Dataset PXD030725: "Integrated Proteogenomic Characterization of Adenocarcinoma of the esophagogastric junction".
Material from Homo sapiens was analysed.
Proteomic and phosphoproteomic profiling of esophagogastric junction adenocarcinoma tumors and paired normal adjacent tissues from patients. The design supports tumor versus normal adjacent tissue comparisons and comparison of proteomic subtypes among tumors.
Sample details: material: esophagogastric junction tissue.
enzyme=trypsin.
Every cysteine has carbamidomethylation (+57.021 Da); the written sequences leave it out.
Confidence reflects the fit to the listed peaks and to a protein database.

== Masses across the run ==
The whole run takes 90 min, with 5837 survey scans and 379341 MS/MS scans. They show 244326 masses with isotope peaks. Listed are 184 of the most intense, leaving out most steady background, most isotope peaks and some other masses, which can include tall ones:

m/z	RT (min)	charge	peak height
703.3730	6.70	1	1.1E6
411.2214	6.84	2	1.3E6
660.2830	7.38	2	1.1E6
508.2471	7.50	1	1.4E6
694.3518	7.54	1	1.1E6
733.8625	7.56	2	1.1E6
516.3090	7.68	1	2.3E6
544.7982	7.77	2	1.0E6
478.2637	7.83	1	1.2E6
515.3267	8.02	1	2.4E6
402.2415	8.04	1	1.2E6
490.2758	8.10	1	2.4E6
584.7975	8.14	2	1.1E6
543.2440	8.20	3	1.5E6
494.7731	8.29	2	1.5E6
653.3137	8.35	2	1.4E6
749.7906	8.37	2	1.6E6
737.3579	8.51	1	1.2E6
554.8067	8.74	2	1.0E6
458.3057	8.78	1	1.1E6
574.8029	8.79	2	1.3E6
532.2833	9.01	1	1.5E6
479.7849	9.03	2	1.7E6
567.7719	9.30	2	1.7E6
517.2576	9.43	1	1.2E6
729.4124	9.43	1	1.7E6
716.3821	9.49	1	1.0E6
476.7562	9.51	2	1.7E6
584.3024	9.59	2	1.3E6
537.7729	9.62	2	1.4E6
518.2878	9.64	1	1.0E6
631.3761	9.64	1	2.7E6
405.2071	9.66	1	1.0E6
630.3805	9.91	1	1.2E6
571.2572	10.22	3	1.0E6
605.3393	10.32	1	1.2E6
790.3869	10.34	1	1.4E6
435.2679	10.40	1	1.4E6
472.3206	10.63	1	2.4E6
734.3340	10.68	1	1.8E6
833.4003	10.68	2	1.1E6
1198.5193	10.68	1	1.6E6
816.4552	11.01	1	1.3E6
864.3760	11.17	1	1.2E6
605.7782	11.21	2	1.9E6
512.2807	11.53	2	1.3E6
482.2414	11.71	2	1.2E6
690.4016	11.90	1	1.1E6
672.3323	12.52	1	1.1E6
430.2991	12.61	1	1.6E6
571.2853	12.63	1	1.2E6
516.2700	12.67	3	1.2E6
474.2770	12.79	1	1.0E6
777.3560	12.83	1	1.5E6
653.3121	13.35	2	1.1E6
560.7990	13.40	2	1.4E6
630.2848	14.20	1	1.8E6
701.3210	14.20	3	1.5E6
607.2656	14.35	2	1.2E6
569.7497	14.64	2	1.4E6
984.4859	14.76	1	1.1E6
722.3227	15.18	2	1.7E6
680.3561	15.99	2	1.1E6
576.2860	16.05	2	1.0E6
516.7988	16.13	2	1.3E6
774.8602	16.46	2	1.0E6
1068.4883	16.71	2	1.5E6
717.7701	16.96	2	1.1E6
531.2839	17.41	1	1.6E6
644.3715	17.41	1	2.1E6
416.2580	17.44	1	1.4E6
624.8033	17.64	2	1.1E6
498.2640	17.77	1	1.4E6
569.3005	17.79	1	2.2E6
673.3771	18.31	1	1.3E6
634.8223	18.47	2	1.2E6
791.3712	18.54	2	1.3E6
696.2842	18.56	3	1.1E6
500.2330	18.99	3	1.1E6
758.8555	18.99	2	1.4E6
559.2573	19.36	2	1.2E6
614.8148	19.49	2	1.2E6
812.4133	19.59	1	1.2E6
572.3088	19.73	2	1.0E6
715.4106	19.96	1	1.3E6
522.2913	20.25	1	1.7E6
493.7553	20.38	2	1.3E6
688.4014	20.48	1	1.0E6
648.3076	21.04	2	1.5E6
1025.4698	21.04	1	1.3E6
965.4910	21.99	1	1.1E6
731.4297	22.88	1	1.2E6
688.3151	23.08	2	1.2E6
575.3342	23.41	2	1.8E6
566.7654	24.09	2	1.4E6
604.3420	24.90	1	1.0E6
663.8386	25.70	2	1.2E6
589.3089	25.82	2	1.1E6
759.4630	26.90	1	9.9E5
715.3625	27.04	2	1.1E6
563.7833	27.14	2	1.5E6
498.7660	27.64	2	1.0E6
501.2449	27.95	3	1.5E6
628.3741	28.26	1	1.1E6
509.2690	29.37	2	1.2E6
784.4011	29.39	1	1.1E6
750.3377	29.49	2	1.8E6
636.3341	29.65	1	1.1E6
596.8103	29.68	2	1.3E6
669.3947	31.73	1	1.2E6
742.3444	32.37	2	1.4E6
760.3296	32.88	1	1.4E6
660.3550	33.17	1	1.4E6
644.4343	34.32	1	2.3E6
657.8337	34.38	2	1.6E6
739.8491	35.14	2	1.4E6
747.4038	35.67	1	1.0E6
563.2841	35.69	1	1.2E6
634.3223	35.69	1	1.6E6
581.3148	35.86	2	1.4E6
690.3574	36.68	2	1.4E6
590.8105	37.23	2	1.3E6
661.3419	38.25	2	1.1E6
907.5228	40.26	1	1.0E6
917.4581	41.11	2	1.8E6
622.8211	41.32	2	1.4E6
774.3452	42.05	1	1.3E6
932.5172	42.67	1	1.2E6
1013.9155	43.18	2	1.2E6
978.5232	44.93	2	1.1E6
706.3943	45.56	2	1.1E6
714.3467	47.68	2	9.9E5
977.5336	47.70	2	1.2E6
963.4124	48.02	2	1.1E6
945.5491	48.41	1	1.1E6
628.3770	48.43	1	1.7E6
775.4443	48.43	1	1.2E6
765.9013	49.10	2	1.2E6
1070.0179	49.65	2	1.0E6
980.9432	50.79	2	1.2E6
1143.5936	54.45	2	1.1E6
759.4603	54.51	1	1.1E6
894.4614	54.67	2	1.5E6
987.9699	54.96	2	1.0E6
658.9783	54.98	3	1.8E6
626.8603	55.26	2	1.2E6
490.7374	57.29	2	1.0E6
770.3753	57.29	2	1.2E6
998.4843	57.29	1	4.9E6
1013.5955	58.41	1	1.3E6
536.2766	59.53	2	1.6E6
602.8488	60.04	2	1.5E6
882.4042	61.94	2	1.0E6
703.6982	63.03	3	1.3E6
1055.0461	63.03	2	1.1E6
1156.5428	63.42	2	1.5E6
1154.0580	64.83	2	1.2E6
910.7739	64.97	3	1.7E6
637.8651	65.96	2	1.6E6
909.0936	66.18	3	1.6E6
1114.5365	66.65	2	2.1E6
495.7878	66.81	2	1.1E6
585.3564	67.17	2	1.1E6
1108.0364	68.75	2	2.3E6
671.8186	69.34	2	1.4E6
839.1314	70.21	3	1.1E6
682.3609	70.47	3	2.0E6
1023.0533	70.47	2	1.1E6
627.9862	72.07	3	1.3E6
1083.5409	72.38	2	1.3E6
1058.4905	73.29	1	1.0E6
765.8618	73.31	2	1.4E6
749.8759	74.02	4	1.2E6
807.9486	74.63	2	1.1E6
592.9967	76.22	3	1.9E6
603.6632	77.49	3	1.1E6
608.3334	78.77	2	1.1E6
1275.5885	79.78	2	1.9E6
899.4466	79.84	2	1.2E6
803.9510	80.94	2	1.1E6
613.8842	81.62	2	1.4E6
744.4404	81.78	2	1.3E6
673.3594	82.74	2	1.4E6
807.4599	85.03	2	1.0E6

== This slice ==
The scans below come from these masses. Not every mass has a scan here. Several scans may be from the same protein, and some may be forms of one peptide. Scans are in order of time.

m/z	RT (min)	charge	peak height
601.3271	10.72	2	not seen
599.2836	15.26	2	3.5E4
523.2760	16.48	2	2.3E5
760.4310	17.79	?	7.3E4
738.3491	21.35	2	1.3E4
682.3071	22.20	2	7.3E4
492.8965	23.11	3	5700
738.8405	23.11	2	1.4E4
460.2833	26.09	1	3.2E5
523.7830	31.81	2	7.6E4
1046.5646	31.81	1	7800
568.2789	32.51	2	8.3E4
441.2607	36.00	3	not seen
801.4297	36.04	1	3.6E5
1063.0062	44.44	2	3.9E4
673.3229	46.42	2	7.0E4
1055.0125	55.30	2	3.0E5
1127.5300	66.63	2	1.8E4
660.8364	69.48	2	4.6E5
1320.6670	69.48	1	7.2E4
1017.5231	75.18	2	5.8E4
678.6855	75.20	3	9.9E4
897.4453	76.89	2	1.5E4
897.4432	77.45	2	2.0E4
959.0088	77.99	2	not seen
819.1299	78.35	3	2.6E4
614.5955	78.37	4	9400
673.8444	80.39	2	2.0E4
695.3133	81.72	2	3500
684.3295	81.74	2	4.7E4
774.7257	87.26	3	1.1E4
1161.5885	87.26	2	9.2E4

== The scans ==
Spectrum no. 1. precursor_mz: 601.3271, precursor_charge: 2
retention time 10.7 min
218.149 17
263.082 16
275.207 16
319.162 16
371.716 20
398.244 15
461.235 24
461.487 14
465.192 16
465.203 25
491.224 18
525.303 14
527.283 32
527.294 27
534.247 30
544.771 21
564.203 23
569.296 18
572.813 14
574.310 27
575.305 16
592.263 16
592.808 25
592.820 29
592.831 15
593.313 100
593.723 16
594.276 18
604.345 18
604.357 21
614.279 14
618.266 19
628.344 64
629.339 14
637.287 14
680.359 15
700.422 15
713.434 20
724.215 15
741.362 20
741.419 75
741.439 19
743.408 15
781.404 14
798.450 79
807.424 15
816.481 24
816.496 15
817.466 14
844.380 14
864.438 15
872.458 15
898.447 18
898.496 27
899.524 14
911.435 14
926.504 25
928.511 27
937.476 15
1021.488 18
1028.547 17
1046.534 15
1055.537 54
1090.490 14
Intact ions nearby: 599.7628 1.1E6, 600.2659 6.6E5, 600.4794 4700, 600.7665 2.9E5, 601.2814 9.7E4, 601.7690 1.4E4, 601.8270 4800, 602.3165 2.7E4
Sequences that fit:
1. RQLETLGQEK | 0.99
Source protein: Keratin, type II cytoskeletal 8 (KRT8, P05787) (or a close relative)
Explained peaks: 798.45 = b7; 741.42 = b6; 628.34 = b5; 1055.54 = b9; 592.82 = parent-NH3^2+; 574.31 = y5; 527.29 = b4; 926.50 = b8; 461.24 = y4; 713.43 = a6; 398.24 = b3

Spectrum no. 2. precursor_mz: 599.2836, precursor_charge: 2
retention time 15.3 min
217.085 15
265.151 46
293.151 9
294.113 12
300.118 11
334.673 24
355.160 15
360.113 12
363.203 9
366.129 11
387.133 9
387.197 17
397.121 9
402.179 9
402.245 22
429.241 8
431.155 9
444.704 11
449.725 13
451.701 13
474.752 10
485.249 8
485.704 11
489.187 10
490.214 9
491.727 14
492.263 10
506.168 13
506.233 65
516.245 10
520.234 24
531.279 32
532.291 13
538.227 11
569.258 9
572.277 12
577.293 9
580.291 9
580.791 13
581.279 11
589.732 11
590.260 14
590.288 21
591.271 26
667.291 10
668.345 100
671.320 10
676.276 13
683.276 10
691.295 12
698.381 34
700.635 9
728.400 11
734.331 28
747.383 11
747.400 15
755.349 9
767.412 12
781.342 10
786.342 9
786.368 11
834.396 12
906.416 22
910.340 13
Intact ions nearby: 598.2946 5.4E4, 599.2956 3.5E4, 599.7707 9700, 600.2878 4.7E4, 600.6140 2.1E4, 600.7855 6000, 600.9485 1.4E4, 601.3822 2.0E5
Sequences that fit:
1. ET(-h2o)SMVHELNR | 0.40
2. ETS(-h2o)MVHELNR | 0.30
3. E(-h2o)TSMVHELNR | 0.15
The doubt is over which residue is modified.
Source protein: Protein transport protein Sec61 subunit alpha isoform 1 (SEC61A1, P61619)
Explained peaks for the first candidate: 668.35 = y5; 531.28 = y4; 334.67 = y5^2+; 402.25 = y3; 590.29 = parent-H2O^2+; 449.73 = y7^2+; 767.41 = y6; 300.12 = b3; 667.29 = b6; 431.16 = b4

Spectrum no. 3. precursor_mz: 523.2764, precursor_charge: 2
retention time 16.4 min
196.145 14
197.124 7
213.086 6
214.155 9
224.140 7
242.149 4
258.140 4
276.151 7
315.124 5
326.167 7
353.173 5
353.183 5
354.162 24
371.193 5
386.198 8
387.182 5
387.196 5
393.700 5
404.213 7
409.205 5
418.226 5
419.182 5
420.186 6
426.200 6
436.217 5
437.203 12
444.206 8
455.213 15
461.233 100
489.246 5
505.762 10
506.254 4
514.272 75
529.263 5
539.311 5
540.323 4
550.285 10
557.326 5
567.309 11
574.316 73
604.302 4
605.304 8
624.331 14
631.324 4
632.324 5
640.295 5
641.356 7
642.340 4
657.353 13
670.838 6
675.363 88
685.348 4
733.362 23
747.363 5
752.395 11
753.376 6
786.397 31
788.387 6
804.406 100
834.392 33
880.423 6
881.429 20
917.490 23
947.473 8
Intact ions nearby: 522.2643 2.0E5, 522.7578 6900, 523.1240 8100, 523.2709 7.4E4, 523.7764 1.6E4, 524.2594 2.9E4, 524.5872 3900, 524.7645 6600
Against scan 1, this peptide measures about 156.10 Da lighter. Recurring here: scan 1's y4 and y5. Shifted by that mass: that scan's b3 to 242.15 (b2 here), b4 to 371.19 (b3 here), b7 to 642.34 (b6 here).
Sequences that fit:
1. QLETLGQEK | 0.99
Source protein: Keratin, type II cytoskeletal 8 (KRT8, P05787) (or a close relative)
Explained peaks: 461.23 = y4; 804.41 = y7; 675.36 = y6; 514.27 = parent-H2O^2+; 574.32 = y5; 786.40 = y7-H2O; 354.16 = b3-NH3; 917.49 = y8; 881.43 = b8-H2O; 455.21 = b4-NH3; 624.33 = b6-H2O; 657.35 = y6-H2O; 752.40 = b7-H2O; 567.31 = b5-H2O; 214.16 = a2; 444.21 = y4-NH3; 386.20 = y3-H2O; 224.14 = b2-H2O; 276.15 = y2; 404.21 = y3; 753.38 = b7-NH3; 371.19 = b3; 353.18 = b3-H2O; 393.70 = y7-H2O^2+; 387.18 = y3-NH3; 642.34 = b6; 242.15 = b2

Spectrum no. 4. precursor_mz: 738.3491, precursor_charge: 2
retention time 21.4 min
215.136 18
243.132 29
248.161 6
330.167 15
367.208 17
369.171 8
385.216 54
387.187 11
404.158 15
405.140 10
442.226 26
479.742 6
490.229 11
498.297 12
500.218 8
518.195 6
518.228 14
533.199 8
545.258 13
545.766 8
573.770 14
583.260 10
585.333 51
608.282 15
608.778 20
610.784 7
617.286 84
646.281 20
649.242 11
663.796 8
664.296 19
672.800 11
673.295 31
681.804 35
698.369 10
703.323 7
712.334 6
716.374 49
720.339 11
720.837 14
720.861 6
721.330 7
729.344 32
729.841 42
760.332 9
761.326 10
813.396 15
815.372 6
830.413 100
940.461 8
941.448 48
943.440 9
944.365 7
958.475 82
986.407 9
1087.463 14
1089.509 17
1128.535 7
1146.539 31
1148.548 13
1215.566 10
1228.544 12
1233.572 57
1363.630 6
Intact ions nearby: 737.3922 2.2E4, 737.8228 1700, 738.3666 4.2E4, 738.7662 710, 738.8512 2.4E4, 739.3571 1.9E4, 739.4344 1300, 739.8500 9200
Sequences that fit:
1. LESGMQNMSIHTK | 0.99
Source protein: Keratin, type II cytoskeletal 8 (KRT8, P05787) (or a close relative)
Explained peaks: 830.41 = y7; 617.29 = y11^2+; 958.48 = y8; 1233.57 = y11; 385.22 = y3; 585.33 = y5; 716.37 = y6; 941.45 = y8-NH3; 729.84 = parent-NH3^2+; 681.80 = y12^2+; 729.34 = parent-H2O^2+; 673.30 = y12-NH3^2+; 1146.54 = y10; 243.13 = b2; 608.78 = y11-NH3^2+; 646.28 = b6; 215.14 = a2; 367.21 = y3-H2O; 1089.51 = y9; 608.28 = y11-H2O^2+; 813.40 = y7-NH3; 404.16 = internal-SGMQ; 330.17 = b3; 518.23 = b5; 573.77 = y10^2+; 545.26 = y9^2+; 1228.54 = b11; 498.30 = y4; 490.23 = a5; 672.80 = y12-H2O^2+; 387.19 = b4; 1215.57 = y11-H2O; 698.37 = y6-H2O; 405.14 = internal-ESGM; 760.33 = b7; 500.22 = b5-H2O; 369.17 = b4-H2O; 940.46 = y8-H2O; 1128.54 = y10-H2O; 248.16 = y2; 479.74 = y8^2+

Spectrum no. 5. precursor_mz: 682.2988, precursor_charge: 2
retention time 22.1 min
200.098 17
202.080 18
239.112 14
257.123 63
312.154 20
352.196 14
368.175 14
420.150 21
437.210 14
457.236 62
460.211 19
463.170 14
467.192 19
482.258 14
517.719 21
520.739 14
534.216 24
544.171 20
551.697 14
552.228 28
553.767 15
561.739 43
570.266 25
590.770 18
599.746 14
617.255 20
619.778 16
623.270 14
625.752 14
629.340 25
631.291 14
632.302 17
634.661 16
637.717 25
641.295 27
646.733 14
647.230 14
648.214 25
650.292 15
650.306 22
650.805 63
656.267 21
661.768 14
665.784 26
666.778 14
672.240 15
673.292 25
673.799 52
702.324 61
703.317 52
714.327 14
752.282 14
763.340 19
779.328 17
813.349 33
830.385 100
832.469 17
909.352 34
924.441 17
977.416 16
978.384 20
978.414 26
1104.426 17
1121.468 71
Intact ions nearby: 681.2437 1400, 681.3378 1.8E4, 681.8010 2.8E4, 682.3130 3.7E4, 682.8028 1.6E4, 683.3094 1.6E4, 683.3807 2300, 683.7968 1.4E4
Relative to scan 4, this peptide measures about 112.10 Da lighter. Moved by the same mass, divided by the ion's charge: that scan's y9 to 977.42 (y8 here), y10^2+ to 517.72 (y9^2+ here), y11 to 1121.47 (y10 here), y12^2+ to 625.75 (y11^2+ here).
Sequences that fit:
1. LESGM(ox)QNMSIHT | 0.99
Source protein: Keratin, type II cytoskeletal 8 (KRT8, P05787) (or a close relative)
Explained peaks: 830.39 = y7; 1121.47 = y10; 257.12 = y2; 457.24 = y4; 702.32 = y6; 673.80 = parent-NH3^2+; 813.35 = y7-NH3; 552.23 = y10-H2O^2+; 673.29 = parent-H2O^2+; 570.27 = y5-H2O; 534.22 = b5; 517.72 = y9^2+; 420.15 = internal-SGM(ox)Q; 312.15 = b3-H2O; 617.26 = y11-NH3^2+; 1104.43 = y10-NH3; 977.42 = y8; 352.20 = y3-H2O; 239.11 = y2-H2O; 625.75 = y11^2+

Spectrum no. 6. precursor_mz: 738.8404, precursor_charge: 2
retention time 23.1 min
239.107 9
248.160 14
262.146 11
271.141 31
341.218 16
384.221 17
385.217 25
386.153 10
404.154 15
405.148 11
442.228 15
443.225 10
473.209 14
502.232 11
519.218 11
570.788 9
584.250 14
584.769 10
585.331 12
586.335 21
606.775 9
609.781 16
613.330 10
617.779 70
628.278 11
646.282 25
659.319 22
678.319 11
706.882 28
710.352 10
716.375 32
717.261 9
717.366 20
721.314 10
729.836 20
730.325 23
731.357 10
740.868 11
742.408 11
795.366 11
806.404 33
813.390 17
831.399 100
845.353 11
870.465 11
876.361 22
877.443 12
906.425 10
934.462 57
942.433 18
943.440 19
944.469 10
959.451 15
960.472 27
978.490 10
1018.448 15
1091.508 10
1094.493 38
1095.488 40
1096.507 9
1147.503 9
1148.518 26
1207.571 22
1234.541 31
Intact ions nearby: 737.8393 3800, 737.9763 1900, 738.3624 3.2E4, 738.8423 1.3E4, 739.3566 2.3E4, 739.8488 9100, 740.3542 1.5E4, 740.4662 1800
Compared with scan 4, this peptide measures about 0.98 Da heavier. Recurring here: that scan's b6, y2, y3, y5 and y6. Shifted by that mass, divided by the ion's charge: scan 4's y7 to 831.40, y8 to 959.45, y10 to 1147.50, y11 to 1234.54, y11^2+ to 617.78.
Sequences that fit:
1. LESGMQN(deam)MSIHTK | 0.98
Source protein: Keratin, type II cytoskeletal 8 (KRT8, P05787) (or a close relative)
Explained peaks: 831.40 = y7; 617.78 = y11^2+; 716.38 = y6; 1234.54 = y11; 646.28 = b6; 385.22 = y3; 730.33 = parent-NH3^2+; 729.84 = parent-H2O^2+; 943.44 = y8-NH3 M+1; 942.43 = y8-NH3; 813.39 = y7-H2O; 959.45 = y8; 404.15 = internal-SGMQ; 248.16 = y2; 585.33 = y5; 628.28 = b6-H2O; 1147.50 = y10

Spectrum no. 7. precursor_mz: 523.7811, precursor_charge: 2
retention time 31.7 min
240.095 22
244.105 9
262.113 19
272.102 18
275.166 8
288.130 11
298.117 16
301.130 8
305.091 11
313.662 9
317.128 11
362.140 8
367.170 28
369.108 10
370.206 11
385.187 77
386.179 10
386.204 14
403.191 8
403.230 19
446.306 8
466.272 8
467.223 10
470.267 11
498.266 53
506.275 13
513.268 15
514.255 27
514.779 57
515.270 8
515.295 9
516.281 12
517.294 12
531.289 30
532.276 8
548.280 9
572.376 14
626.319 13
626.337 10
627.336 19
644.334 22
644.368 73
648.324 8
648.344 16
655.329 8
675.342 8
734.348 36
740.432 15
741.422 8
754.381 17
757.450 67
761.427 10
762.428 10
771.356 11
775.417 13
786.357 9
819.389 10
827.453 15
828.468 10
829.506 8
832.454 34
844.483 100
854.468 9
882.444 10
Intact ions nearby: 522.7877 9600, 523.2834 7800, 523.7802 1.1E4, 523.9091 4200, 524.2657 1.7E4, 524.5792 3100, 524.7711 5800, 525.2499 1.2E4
Sequences that fit:
1. W(ox)SLLQQQK | 0.90
Source protein: Keratin, type II cytoskeletal 8 (KRT8, P05787) (or a close relative)
Explained peaks: 844.48 = y7; 385.19 = b3-H2O; 644.37 = y5; 757.45 = y6; 514.78 = parent-H2O^2+; 498.27 = b4-H2O; 531.29 = y4; 514.26 = y4-NH3; 644.33 = b5; 627.34 = y5-NH3; 403.23 = y3; 262.11 = a2; 272.10 = b2-H2O; 754.38 = b6-H2O; 827.45 = y7-NH3; 740.43 = y6-NH3; 386.20 = y3-NH3; 516.28 = b4; 370.21 = internal-LQQ; 626.34 = b5-H2O; 882.44 = b7-H2O; 515.27 = parent-NH3^2+; 275.17 = y2; 403.19 = b3

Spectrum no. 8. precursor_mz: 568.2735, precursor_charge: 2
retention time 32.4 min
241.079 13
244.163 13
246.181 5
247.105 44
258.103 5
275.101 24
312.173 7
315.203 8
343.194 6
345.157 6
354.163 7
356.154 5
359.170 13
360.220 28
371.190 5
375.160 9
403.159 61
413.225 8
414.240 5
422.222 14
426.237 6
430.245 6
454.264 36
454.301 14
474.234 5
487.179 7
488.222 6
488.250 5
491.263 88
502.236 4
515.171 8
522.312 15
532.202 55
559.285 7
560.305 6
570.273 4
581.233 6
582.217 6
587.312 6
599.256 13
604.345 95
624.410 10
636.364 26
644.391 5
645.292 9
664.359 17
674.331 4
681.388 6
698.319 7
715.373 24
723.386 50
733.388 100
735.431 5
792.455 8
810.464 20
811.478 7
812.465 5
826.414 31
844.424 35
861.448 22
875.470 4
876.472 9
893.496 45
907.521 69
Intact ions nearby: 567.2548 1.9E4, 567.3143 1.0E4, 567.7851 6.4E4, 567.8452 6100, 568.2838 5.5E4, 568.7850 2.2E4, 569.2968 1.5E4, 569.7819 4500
Sequences that fit:
1. (pyro)-EYQELMNVK | 0.75
2. something unlisted | 0.25
Source protein: Keratin, type II cytoskeletal 8 (KRT8, P05787) (or a close relative), if the peptide is right
Explained peaks: 733.39 = y6; 604.35 = y5; 491.26 = y4; 403.16 = b3; 532.20 = b4; 247.11 = a2; 844.42 = y7-NH3; 360.22 = y3; 275.10 = b2; 715.37 = y6-H2O; 861.45 = y7; 422.22 = y7-H2O^2+; 375.16 = a3; 515.17 = b4-NH3; 343.19 = y3-NH3; 345.16 = internal-MNV; 371.19 = internal-QEL; 246.18 = y2; 474.23 = y4-NH3

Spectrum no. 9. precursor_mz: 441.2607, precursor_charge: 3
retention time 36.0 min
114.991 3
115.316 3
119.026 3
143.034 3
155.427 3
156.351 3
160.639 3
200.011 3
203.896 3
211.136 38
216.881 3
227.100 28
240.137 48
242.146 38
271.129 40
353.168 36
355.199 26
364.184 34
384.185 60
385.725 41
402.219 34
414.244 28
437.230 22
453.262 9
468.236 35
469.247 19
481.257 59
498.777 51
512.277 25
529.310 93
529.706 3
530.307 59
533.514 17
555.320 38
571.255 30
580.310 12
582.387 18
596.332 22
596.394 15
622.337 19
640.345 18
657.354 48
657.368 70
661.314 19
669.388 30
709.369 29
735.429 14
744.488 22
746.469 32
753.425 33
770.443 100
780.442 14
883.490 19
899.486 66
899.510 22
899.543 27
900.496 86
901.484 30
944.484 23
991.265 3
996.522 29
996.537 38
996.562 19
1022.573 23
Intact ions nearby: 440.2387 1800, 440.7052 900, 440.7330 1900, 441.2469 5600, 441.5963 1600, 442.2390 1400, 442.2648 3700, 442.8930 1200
Sequences that fit:
1. VILPEIQKPER | 0.99
Source protein: Protein transport protein Sec61 subunit alpha isoform 1 (SEC61A1, P61619)
Explained peaks: 770.44 = y6; 529.31 = y4; 657.37 = y5; 899.49 = y7; 384.19 = y3-NH3; 498.78 = y8^2+; 385.73 = y6^2+; 555.32 = y9^2+; 996.54 = y8; 753.43 = y6-NH3; 512.28 = y4-NH3; 640.35 = y5-NH3

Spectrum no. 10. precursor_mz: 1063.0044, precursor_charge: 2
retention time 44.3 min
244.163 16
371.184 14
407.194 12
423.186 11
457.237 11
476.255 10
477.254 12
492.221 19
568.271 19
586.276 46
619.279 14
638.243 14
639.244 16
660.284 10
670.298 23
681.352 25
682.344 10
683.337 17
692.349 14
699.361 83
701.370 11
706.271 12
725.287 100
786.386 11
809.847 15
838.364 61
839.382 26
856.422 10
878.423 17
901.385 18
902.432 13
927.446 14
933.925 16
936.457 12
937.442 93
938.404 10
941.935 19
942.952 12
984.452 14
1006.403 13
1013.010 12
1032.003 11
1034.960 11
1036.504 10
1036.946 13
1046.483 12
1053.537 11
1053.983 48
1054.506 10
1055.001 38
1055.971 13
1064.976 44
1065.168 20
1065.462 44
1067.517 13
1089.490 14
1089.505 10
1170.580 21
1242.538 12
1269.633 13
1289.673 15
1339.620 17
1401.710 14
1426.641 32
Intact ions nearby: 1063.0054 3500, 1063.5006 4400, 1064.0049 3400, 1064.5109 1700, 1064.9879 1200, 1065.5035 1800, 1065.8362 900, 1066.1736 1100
Sequences that fit:
1. ELQSQISDTSVVLSM(ox)DNSR | 0.90
Source protein: Keratin, type II cytoskeletal 8 (KRT8, P05787) (or a close relative)
Explained peaks: 725.29 = y6; 937.44 = y8; 699.36 = b6; 838.36 = y7; 1053.98 = parent-H2O^2+; 586.28 = b5; 1426.64 = y13; 681.35 = b6-H2O; 670.30 = y12^2+; 1170.58 = b11-H2O; 941.94 = y17^2+; 568.27 = b5-H2O; 1339.62 = y12; 638.24 = y5; 984.45 = b9-H2O; 371.18 = b3; 1269.63 = b12-H2O; 786.39 = b7; 457.24 = internal-LQSQ; 1036.50 = y9; 1054.51 = parent-NH3^2+; 1089.51 = b10; 682.34 = b6-NH3

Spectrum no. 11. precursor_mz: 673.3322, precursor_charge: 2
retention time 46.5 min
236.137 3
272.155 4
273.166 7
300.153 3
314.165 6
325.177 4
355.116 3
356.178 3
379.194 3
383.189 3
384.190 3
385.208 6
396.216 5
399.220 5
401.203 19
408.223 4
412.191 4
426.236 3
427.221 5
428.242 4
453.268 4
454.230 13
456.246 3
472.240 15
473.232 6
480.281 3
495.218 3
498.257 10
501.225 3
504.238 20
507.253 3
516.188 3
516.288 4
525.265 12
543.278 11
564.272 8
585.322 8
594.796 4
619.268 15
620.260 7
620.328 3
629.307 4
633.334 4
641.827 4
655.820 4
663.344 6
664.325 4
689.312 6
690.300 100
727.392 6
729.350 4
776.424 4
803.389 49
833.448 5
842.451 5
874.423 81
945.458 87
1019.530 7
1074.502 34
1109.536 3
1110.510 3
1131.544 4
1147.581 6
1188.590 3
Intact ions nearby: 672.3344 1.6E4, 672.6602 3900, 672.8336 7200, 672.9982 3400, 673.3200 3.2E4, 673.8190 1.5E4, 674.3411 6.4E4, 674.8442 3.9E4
Sequences that fit:
1. ASLEAAIADAEQ(deam)R | 0.95
Source protein: Keratin, type II cytoskeletal 8 (KRT8, P05787) (or a close relative)
Explained peaks: 690.30 = y6; 945.46 = y9; 874.42 = y8; 803.39 = y7; 1074.50 = y10; 504.24 = y4; 401.20 = b4; 619.27 = y5; 472.24 = b5; 454.23 = b5-H2O; 525.27 = b6-H2O; 543.28 = b6; 385.21 = internal-LEAA; 473.23 = y9^2+; 727.39 = b8; 664.33 = parent-H2O^2+; 272.16 = b3; 629.31 = y12-NH3^2+; 383.19 = b4-H2O; 300.15 = internal-IAD

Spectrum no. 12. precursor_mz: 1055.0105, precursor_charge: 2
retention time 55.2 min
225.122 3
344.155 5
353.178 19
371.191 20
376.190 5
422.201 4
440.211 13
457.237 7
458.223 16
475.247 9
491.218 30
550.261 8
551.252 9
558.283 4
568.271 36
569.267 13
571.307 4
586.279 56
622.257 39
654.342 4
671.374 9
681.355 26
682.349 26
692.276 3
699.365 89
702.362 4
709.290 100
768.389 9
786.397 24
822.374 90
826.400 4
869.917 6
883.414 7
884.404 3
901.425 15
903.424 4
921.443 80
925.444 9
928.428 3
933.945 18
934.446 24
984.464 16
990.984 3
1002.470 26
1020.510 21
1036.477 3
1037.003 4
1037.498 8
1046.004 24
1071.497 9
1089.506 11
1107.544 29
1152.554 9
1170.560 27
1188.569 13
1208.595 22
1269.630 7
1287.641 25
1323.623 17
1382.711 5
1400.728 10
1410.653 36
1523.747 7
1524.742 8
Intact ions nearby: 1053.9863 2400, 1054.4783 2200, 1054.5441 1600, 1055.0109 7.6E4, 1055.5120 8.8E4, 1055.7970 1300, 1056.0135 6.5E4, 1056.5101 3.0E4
Against scan 10, the neutral mass is about 15.99 Da lighter. Shared peaks include scan 10's b3, b5, b6, b7 and b10. Shifted by that mass: that scan's y5 to 622.26, y6 to 709.29, y7 to 822.37, y8 to 921.44, y9 to 1020.51.
Sequences that fit:
1. ELQSQISDTSVVLSMDNSR | 0.99
Source protein: Keratin, type II cytoskeletal 8 (KRT8, P05787) (or a close relative)
Explained peaks: 709.29 = y6; 822.37 = y7; 699.37 = b6; 921.44 = y8; 586.28 = b5; 622.26 = y5; 568.27 = b5-H2O; 1410.65 = y13; 491.22 = y4; 1107.54 = y10; 1170.56 = b11-H2O; 681.36 = b6-H2O; 1002.47 = b9; 1287.64 = b12; 934.45 = y17^2+ M+1; 786.40 = b7; 1046.00 = parent-H2O^2+; 1208.60 = y11; 1020.51 = y9; 371.19 = b3; 353.18 = b3-H2O; 933.95 = y17^2+; 1323.62 = y12; 984.46 = b9-H2O; 458.22 = b4; 901.43 = b8; 440.21 = b4-H2O; 1188.57 = b11; 1089.51 = b10; 1400.73 = b13; 671.37 = a6; 1071.50 = b10-H2O; 768.39 = b7-H2O; 1524.74 = y14 M+1; 883.41 = b8-H2O; 1523.75 = y14; 457.24 = internal-LQSQ; 1269.63 = b12-H2O; 869.92 = y16^2+; 376.19 = y3; 344.16 = internal-QSQ; 1382.71 = b13-H2O; 903.42 = y8-H2O; 558.28 = a5; 826.40 = y15^2+; 884.40 = b8-NH3; 225.12 = b2-H2O

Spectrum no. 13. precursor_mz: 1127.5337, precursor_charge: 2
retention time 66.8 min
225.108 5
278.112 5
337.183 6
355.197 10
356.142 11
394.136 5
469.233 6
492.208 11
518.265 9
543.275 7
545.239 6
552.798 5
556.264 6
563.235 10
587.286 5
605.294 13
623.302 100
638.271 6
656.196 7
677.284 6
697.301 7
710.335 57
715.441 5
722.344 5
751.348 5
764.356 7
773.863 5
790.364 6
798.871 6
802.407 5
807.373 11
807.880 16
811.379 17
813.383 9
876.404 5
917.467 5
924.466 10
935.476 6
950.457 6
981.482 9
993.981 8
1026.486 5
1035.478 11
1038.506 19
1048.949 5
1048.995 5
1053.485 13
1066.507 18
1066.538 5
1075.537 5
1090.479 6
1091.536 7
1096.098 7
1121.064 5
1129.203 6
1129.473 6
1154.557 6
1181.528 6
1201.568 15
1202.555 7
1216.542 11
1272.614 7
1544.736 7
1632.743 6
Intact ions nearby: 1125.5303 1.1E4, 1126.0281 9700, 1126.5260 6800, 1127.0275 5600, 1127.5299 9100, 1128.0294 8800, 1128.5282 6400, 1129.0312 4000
Sequences that fit:
1. TTSGYAGGLSSAYGGLTSPGLSYS | 0.90
Source protein: Keratin, type II cytoskeletal 8 (KRT8, P05787) (or a close relative)
Explained peaks: 623.30 = y6; 710.34 = y7; 1038.51 = y11; 811.38 = y8; 1201.57 = y12; 1053.49 = b12; 605.29 = y6-H2O; 1216.54 = b13; 1035.48 = b12-H2O; 356.14 = y3; 492.21 = b5-H2O; 355.20 = internal-SPGL; 924.47 = y9; 563.24 = b6-H2O; 981.48 = y10; 1544.74 = b17; 1272.61 = y13; 677.28 = b8-H2O; 638.27 = b7; 790.36 = b9-H2O; 469.23 = y4; 278.11 = internal-YGG

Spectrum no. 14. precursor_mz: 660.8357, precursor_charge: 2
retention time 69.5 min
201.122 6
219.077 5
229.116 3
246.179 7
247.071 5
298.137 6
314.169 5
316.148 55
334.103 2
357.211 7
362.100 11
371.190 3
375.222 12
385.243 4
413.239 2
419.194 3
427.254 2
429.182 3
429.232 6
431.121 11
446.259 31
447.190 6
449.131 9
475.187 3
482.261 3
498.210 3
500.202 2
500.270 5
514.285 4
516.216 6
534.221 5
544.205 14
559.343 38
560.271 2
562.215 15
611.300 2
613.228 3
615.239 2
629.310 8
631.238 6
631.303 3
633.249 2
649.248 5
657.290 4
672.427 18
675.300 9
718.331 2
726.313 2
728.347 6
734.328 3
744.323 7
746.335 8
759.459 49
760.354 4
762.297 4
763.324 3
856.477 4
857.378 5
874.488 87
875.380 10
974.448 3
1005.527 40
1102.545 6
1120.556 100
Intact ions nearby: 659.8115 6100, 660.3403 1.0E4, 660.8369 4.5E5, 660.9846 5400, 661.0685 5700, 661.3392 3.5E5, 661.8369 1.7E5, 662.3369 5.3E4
Sequences that fit:
1. SLDMDSIIAEVK | 0.99
Source protein: Keratin, type II cytoskeletal 8 (KRT8, P05787) (or a close relative)
Explained peaks: 1120.56 = y10; 874.49 = y8; 316.15 = b3; 759.46 = y7; 1005.53 = y9; 559.34 = y5; 446.26 = y4; 672.43 = y6; 562.22 = b5; 544.21 = b5-H2O; 375.22 = y3; 362.10 = internal-DMD; 449.13 = internal-DMDS; 744.32 = b7-H2O; 357.21 = y3-H2O; 246.18 = y2; 1102.55 = y10-H2O; 201.12 = b2; 298.14 = b3-H2O; 631.24 = b6-H2O; 429.23 = y4-NH3; 447.19 = b4; 649.25 = b6; 219.08 = internal-DM-CO; 314.17 = internal-IAE; 534.22 = a5; 247.07 = internal-DM; 385.24 = internal-SIIA; 856.48 = y8-H2O; 429.18 = b4-H2O; 229.12 = internal-LD; 419.19 = a4; 475.19 = internal-LDMD; 413.24 = internal-IAEV; 334.10 = internal-MDS; 427.25 = internal-IIAE

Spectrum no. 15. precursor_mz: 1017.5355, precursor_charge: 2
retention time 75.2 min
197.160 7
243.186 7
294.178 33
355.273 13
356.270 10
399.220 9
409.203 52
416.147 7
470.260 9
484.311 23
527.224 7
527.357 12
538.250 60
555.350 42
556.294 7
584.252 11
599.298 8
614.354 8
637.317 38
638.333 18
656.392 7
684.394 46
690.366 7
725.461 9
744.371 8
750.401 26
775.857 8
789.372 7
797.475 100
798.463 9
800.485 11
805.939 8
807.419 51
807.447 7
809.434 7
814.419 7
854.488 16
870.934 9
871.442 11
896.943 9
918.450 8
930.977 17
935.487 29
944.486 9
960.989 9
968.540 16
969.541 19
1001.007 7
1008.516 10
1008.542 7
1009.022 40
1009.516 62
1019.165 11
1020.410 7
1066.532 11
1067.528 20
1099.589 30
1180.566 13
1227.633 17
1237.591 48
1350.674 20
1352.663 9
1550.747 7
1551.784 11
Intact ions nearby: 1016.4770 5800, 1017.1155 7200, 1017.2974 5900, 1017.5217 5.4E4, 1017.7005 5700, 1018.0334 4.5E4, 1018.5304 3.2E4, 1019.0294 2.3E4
Sequences that fit:
1. LKLEAELGNMQGLVEDFK | 0.99
Source protein: Keratin, type II cytoskeletal 8 (KRT8, P05787) (or a close relative)
Explained peaks: 797.48 = b7; 1009.52 = parent-NH3^2+ M+1; 538.25 = y4; 409.20 = y3; 807.42 = y7; 1237.59 = y11; 684.39 = b6; 555.35 = b5; 1009.02 = parent-NH3^2+; 637.32 = y5; 294.18 = y2; 1099.59 = b10; 935.49 = y8; 750.40 = y6; 484.31 = b4; 1350.67 = y12; 969.54 = b9 M+1; 1227.63 = b11; 968.54 = b9; 854.49 = b8; 1180.57 = y10; 355.27 = b3; 527.36 = a5; 871.44 = b16^2+ M+1; 1066.53 = y9; 1008.52 = parent-H2O^2+; 944.49 = b17^2+; 399.22 = internal-GLVE; 870.93 = b16^2+; 896.94 = y16^2+; 960.99 = y17^2+; 918.45 = y8-NH3; 1550.75 = y14; 690.37 = b13-H2O^2+

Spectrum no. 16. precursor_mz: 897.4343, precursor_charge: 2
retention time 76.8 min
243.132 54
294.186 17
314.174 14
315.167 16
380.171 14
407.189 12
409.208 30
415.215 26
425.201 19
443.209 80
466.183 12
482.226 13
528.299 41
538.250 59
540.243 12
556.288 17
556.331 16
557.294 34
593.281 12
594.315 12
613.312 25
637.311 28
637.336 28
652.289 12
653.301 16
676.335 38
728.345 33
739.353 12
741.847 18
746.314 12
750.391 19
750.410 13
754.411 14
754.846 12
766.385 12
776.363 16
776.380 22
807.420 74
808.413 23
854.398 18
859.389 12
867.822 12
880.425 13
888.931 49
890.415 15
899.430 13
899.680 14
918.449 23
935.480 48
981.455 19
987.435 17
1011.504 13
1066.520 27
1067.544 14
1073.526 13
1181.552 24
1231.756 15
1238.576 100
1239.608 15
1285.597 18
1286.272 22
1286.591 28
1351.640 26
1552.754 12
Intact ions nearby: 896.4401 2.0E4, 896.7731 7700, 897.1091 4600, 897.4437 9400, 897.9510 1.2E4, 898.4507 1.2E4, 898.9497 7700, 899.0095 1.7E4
Compared with scan 15, this peptide measures about 240.20 Da lighter. The peaks in common include scan 15's y2, y3, y4, y5, y6, y7, y8 and y9. Shifted by that mass: scan 15's b9 to 728.35 (b7 here), b10 to 859.39 (b8 here), b11 to 987.44 (b9 here).
Sequences that fit:
1. LEAELGN(deam)MQGLVEDFK | 0.99
Source protein: Keratin, type II cytoskeletal 8 (KRT8, P05787) (or a close relative)
Explained peaks: 1238.58 = y11; 443.21 = b4; 807.42 = y7; 538.25 = y4; 243.13 = b2; 888.93 = parent-NH3^2+; 935.48 = y8; 528.30 = a5; 676.34 = y12^2+; 728.35 = b7; 409.21 = y3; 637.31 = y5; 1066.52 = y9; 415.22 = a4; 1351.64 = y12; 613.31 = b6; 1181.55 = y10; 918.45 = y8-NH3; 776.38 = y14^2+; 425.20 = b4-H2O; 294.19 = y2; 556.29 = b5; 987.44 = b9; 1239.61 = b12-NH3; 314.17 = b3; 750.41 = y6; 859.39 = b8

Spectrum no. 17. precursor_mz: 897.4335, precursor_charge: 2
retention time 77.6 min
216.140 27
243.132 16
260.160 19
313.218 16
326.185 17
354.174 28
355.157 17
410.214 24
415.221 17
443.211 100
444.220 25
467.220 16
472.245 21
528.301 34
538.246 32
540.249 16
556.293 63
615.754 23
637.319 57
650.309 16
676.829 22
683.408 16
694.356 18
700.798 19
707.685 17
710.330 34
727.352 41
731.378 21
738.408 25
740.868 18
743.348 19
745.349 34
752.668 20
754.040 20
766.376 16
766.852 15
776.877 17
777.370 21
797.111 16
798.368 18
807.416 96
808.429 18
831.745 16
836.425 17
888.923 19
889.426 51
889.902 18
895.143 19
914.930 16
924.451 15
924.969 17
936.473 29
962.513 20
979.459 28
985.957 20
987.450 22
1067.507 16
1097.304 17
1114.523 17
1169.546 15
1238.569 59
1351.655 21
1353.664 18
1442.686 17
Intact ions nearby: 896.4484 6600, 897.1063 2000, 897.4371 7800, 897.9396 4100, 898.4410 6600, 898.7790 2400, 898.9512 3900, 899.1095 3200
The same precursor as scan 16. A modification may sit on another residue here, which would move the fragments between the two sites. Shared peaks include that scan's b4, b5, b9, y4, y5, y7, y11 and y12.
Sequences that fit:
1. LEAELGNMQ(deam)GLVEDFK | 0.98
Source protein: Keratin, type II cytoskeletal 8 (KRT8, P05787) (or a close relative)
Explained peaks: 443.21 = b4; 807.42 = y7; 556.29 = b5; 1238.57 = y11; 637.32 = y5; 727.35 = b7; 710.33 = b7-NH3; 528.30 = a5; 538.25 = y4; 936.47 = y8; 987.45 = b9; 1351.66 = y12; 888.92 = parent-NH3^2+; 740.87 = y13^2+; 415.22 = a4; 243.13 = b2; 1067.51 = y9

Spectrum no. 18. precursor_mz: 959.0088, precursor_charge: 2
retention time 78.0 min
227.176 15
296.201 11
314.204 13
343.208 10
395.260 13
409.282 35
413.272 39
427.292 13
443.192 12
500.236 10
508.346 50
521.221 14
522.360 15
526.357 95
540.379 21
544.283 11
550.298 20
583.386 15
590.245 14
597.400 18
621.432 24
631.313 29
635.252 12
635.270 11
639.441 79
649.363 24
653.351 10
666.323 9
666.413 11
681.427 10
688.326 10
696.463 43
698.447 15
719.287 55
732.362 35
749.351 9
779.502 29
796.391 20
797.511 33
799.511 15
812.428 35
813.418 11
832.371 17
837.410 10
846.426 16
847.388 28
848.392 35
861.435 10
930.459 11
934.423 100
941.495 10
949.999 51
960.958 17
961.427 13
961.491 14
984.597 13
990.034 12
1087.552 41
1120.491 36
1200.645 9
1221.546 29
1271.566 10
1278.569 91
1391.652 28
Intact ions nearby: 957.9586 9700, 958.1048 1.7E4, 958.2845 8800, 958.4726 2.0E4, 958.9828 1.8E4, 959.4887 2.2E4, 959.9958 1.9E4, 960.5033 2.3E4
Sequences that fit:
1. LLVSLLGTWSDTSSGGPAR | 0.99
Source protein: Protein transport protein Sec61 subunit alpha isoform 1 (SEC61A1, P61619)
Explained peaks: 934.42 = y10; 526.36 = b5; 1278.57 = y13; 639.44 = b6; 950.00 = parent-H2O^2+; 508.35 = b5-H2O; 696.46 = b7; 413.27 = b4; 1120.49 = y11; 732.36 = y8; 797.51 = b8; 779.50 = b8-H2O; 631.31 = y7; 1221.55 = y12; 847.39 = y9; 1391.65 = y14; 621.43 = b6-H2O; 796.39 = y16^2+; 227.18 = b2; 314.20 = internal-SLL; 395.26 = b4-H2O; 544.28 = y6; 837.41 = y17-NH3^2+; 343.21 = y3

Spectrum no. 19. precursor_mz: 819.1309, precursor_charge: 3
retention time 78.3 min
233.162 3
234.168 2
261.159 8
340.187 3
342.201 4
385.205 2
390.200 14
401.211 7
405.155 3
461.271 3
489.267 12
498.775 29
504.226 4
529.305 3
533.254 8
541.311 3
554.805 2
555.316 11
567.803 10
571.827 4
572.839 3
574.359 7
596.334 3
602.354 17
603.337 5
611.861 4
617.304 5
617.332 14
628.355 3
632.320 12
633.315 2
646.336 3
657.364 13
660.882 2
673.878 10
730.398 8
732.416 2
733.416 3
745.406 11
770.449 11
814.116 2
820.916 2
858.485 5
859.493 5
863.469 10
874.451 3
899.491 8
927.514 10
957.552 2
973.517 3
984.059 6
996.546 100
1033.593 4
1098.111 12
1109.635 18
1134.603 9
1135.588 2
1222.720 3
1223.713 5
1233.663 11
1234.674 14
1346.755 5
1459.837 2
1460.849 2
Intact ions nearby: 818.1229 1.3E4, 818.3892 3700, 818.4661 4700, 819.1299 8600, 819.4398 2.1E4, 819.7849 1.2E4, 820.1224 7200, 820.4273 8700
Against scan 9, the neutral mass is about 1133.61 Da heavier. The peaks in common include that scan's y4, y5, y6, y7, y8, y8^2+ and y9^2+.
Sequences that fit:
1. FLEVIKPFCVILPEIQKPER | 0.99
Source protein: Protein transport protein Sec61 subunit alpha isoform 1 (SEC61A1, P61619)
Explained peaks: 996.55 = y8; 498.78 = y8^2+; 1109.64 = y9; 602.35 = b5; 1234.67 = b10 M+1; 390.20 = b3; 617.33 = b10^2+; 657.36 = y5; 1098.11 = y18^2+; 489.27 = b4; 770.45 = y6; 555.32 = y9^2+; 1233.66 = b10; 927.51 = y15^2+; 673.88 = b11^2+; 863.47 = y14^2+; 567.80 = b9^2+; 1134.60 = b9; 533.25 = internal-KPFC; 261.16 = b2; 730.40 = internal-PFCVIL; 899.49 = y7; 401.21 = y3; 574.36 = a5; 984.06 = y16^2+; 603.34 = y10-NH3^2+; 1346.76 = b11; 1223.71 = y10 M+1; 1033.59 = y17^2+; 504.23 = internal-PFCV; 611.86 = y10^2+; 342.20 = internal-LEV; 1222.72 = y10; 233.16 = a2; 461.27 = a4; 405.16 = internal-PFC; 596.33 = internal-PEIQK; 340.19 = internal-LPE; 529.31 = y4; 1460.85 = b12 M+1; 957.55 = b8-NH3; 732.42 = y18^3+; 1459.84 = b12

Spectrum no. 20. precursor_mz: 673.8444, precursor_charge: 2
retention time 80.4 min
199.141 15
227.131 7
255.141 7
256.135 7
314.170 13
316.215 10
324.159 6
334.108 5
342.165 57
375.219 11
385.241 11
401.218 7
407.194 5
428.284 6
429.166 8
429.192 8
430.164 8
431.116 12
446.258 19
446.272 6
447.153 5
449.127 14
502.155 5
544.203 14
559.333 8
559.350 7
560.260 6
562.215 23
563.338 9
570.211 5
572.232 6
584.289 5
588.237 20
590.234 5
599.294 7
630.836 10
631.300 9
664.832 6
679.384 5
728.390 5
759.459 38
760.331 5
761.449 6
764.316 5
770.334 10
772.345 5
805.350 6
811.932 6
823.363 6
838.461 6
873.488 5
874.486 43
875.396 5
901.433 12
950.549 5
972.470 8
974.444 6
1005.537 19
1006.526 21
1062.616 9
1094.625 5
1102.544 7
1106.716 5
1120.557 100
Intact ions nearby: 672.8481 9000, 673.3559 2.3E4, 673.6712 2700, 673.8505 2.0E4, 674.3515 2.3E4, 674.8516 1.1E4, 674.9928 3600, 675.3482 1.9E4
Against scan 14, this peptide measures about 26.02 Da heavier. The peaks in common include that scan's y3, y4, y5, y7, y8, y9 and y10. Moved by the same mass: scan 14's b3 to 342.17, b5 to 588.24.
Sequences that fit:
1. (+26)-SLDMDSIIAEVK | 0.80
2. something unlisted | 0.20
Source protein: Keratin, type II cytoskeletal 8 (KRT8, P05787) (or a close relative), if the peptide is right
Explained peaks: 1120.56 = y10; 342.17 = b3; 874.49 = y8; 759.46 = y7; 588.24 = b5; 1005.54 = y9; 446.26 = y4; 199.14 = a2; 314.17 = a3; 901.43 = b8; 375.22 = y3; 385.24 = internal-SIIA; 770.33 = b7-H2O; 972.47 = b9; 559.35 = y5; 1102.54 = y10-H2O; 664.83 = parent-H2O^2+; 324.16 = b3-H2O; 334.11 = internal-MDS

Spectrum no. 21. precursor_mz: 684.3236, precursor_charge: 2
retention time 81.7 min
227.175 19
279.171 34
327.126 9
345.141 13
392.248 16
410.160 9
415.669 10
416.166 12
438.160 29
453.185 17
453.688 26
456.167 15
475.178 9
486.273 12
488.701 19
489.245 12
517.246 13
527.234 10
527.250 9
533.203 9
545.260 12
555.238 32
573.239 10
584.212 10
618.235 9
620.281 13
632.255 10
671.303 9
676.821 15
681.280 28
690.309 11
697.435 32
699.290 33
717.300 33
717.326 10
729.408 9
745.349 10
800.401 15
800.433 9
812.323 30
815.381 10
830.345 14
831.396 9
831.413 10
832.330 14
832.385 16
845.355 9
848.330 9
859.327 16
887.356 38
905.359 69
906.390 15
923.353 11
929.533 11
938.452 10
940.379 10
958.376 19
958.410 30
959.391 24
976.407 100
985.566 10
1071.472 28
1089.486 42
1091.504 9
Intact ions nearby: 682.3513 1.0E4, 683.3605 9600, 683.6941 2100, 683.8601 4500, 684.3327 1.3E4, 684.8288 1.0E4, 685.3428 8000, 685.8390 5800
Sequences that fit:
1. EQSEVGSMGALLF | 0.99
Source protein: Protein transport protein Sec61 subunit alpha isoform 1 (SEC61A1, P61619)
Explained peaks: 976.41 = b10; 905.36 = b9; 1089.49 = b11; 887.36 = b9-H2O; 279.17 = y2; 717.30 = b7; 699.29 = b7-H2O; 555.24 = b5-H2O; 958.41 = b10-H2O; 1071.47 = b11-H2O; 959.39 = b10-NH3; 227.18 = internal-LL; 392.25 = y3; 456.17 = b4-H2O; 830.35 = b8-H2O; 345.14 = b3; 848.33 = b8; 327.13 = b3-H2O

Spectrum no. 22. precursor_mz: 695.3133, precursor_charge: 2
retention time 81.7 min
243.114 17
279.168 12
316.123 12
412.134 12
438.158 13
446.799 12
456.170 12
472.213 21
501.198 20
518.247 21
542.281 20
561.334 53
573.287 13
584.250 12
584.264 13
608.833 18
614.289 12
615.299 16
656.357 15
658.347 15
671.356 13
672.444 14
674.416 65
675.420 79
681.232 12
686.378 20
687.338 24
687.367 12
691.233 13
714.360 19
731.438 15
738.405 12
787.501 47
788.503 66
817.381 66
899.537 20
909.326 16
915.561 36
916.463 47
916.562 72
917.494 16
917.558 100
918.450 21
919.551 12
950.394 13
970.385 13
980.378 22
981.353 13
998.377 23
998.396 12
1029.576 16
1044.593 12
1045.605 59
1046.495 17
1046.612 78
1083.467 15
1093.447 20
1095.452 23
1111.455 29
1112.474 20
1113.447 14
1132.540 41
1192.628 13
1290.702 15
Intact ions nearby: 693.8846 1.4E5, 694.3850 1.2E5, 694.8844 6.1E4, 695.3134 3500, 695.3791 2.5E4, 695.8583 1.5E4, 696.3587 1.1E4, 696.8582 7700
Sequences that fit: unidentified

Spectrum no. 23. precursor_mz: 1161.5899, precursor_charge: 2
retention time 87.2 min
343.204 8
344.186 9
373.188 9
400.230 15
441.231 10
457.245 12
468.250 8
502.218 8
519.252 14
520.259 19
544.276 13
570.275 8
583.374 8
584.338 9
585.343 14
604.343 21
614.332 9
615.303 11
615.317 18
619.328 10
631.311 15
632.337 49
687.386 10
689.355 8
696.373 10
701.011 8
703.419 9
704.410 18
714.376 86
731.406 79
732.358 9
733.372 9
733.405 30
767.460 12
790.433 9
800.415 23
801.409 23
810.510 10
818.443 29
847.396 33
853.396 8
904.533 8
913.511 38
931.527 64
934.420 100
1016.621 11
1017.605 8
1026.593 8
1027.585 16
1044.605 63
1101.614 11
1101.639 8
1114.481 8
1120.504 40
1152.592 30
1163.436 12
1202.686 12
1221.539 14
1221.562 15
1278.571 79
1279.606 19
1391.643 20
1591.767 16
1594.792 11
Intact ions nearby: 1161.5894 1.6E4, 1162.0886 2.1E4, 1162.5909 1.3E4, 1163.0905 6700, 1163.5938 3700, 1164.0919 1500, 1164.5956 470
Compared with scan 18, this peptide measures about 405.16 Da heavier. The peaks in common include scan 18's y7, y8, y9, y10, y11, y12, y13 and y14. Shifted by that mass: scan 18's b2 to 632.34 (b6 here), b4 to 818.44 (b8 here), b5 to 931.53 (b9 here), b6 to 1044.61 (b10 here), b7 to 1101.64 (b11 here).
Sequences that fit:
1. FSGNLLVSLLGTWSDTSSGGPAR | 0.99
Source protein: Protein transport protein Sec61 subunit alpha isoform 1 (SEC61A1, P61619)
Explained peaks: 934.42 = y10; 714.38 = b7-NH3; 731.41 = b7; 1278.57 = y13; 931.53 = b9; 1044.61 = b10; 632.34 = b6; 1120.50 = y11; 913.51 = b9-H2O; 847.40 = y9; 1152.59 = parent-H2O^2+; 818.44 = b8; 801.41 = b8-NH3; 800.42 = b8-H2O; 604.34 = a6; 1391.64 = y14; 615.32 = b6-NH3; 1591.77 = y16; 1027.59 = b10-NH3; 400.23 = y4; 631.31 = y7; 519.25 = b5; 1221.54 = y12; 544.28 = y6; 1202.69 = b12; 457.25 = y5; 614.33 = b6-H2O; 732.36 = y8; 343.20 = y3; 1026.59 = b10-H2O; 1101.64 = b11

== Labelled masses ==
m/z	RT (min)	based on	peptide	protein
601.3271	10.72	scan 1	RQLETLGQEK	KRT8 (or a close relative)
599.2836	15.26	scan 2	ET(-h2o)SMVHELNR (site uncertain)	SEC61A1
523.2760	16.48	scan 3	QLETLGQEK	KRT8 (or a close relative)
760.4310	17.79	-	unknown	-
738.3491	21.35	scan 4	LESGMQNMSIHTK	KRT8 (or a close relative)
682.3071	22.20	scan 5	LESGM(ox)QNMSIHT	KRT8 (or a close relative)
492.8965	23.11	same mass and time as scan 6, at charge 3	LESGMQN(deam)MSIHTK	KRT8 (or a close relative)
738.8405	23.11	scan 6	LESGMQN(deam)MSIHTK	KRT8 (or a close relative)
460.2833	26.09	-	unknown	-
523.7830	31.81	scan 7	W(ox)SLLQQQK	KRT8 (or a close relative)
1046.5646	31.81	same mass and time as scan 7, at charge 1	W(ox)SLLQQQK	KRT8 (or a close relative)
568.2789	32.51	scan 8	(pyro)-EYQELMNVK (uncertain)	KRT8 (or a close relative), if the peptide is right
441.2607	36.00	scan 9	VILPEIQKPER	SEC61A1
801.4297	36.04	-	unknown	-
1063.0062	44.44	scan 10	ELQSQISDTSVVLSM(ox)DNSR	KRT8 (or a close relative)
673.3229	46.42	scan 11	ASLEAAIADAEQ(deam)R	KRT8 (or a close relative)
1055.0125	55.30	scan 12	ELQSQISDTSVVLSMDNSR	KRT8 (or a close relative)
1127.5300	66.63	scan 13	TTSGYAGGLSSAYGGLTSPGLSYS	KRT8 (or a close relative)
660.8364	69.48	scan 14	SLDMDSIIAEVK	KRT8 (or a close relative)
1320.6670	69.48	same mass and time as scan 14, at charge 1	SLDMDSIIAEVK	KRT8 (or a close relative)
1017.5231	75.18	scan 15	LKLEAELGNMQGLVEDFK	KRT8 (or a close relative)
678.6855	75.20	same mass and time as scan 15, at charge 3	LKLEAELGNMQGLVEDFK	KRT8 (or a close relative)
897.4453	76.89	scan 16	LEAELGN(deam)MQGLVEDFK	KRT8 (or a close relative)
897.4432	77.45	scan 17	LEAELGNMQ(deam)GLVEDFK	KRT8 (or a close relative)
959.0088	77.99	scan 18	LLVSLLGTWSDTSSGGPAR	SEC61A1
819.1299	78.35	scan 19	FLEVIKPFCVILPEIQKPER	SEC61A1
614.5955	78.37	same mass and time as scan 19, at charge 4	FLEVIKPFCVILPEIQKPER	SEC61A1
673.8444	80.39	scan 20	(+26)-SLDMDSIIAEVK (uncertain)	KRT8 (or a close relative), if the peptide is right
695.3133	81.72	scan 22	unknown	-
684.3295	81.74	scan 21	EQSEVGSMGALLF	SEC61A1
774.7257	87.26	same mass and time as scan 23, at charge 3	FSGNLLVSLLGTWSDTSSGGPAR	SEC61A1
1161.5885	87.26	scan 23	FSGNLLVSLLGTWSDTSSGGPAR	SEC61A1

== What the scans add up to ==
- Scans 1, 3, 4, 5, 6, 7, 10, 11, 12, 13, 14, 15, 16 and 17: 11 peptides of Keratin, type II cytoskeletal 8 (KRT8, P05787). These scans cover residues 123-130, 149-176, 234-264, 329-341 and 402-438 of its 483 residues. 1 of the peptides could also come from a close relative. Scans 8 and 20 may belong here too.
- Scans 2, 9, 18, 19, 21 and 23: 6 peptides of Protein transport protein Sec61 subunit alpha isoform 1 (SEC61A1, P61619). These scans cover residues 5-24, 312-334, 406-415 and 464-476 of its 476 residues.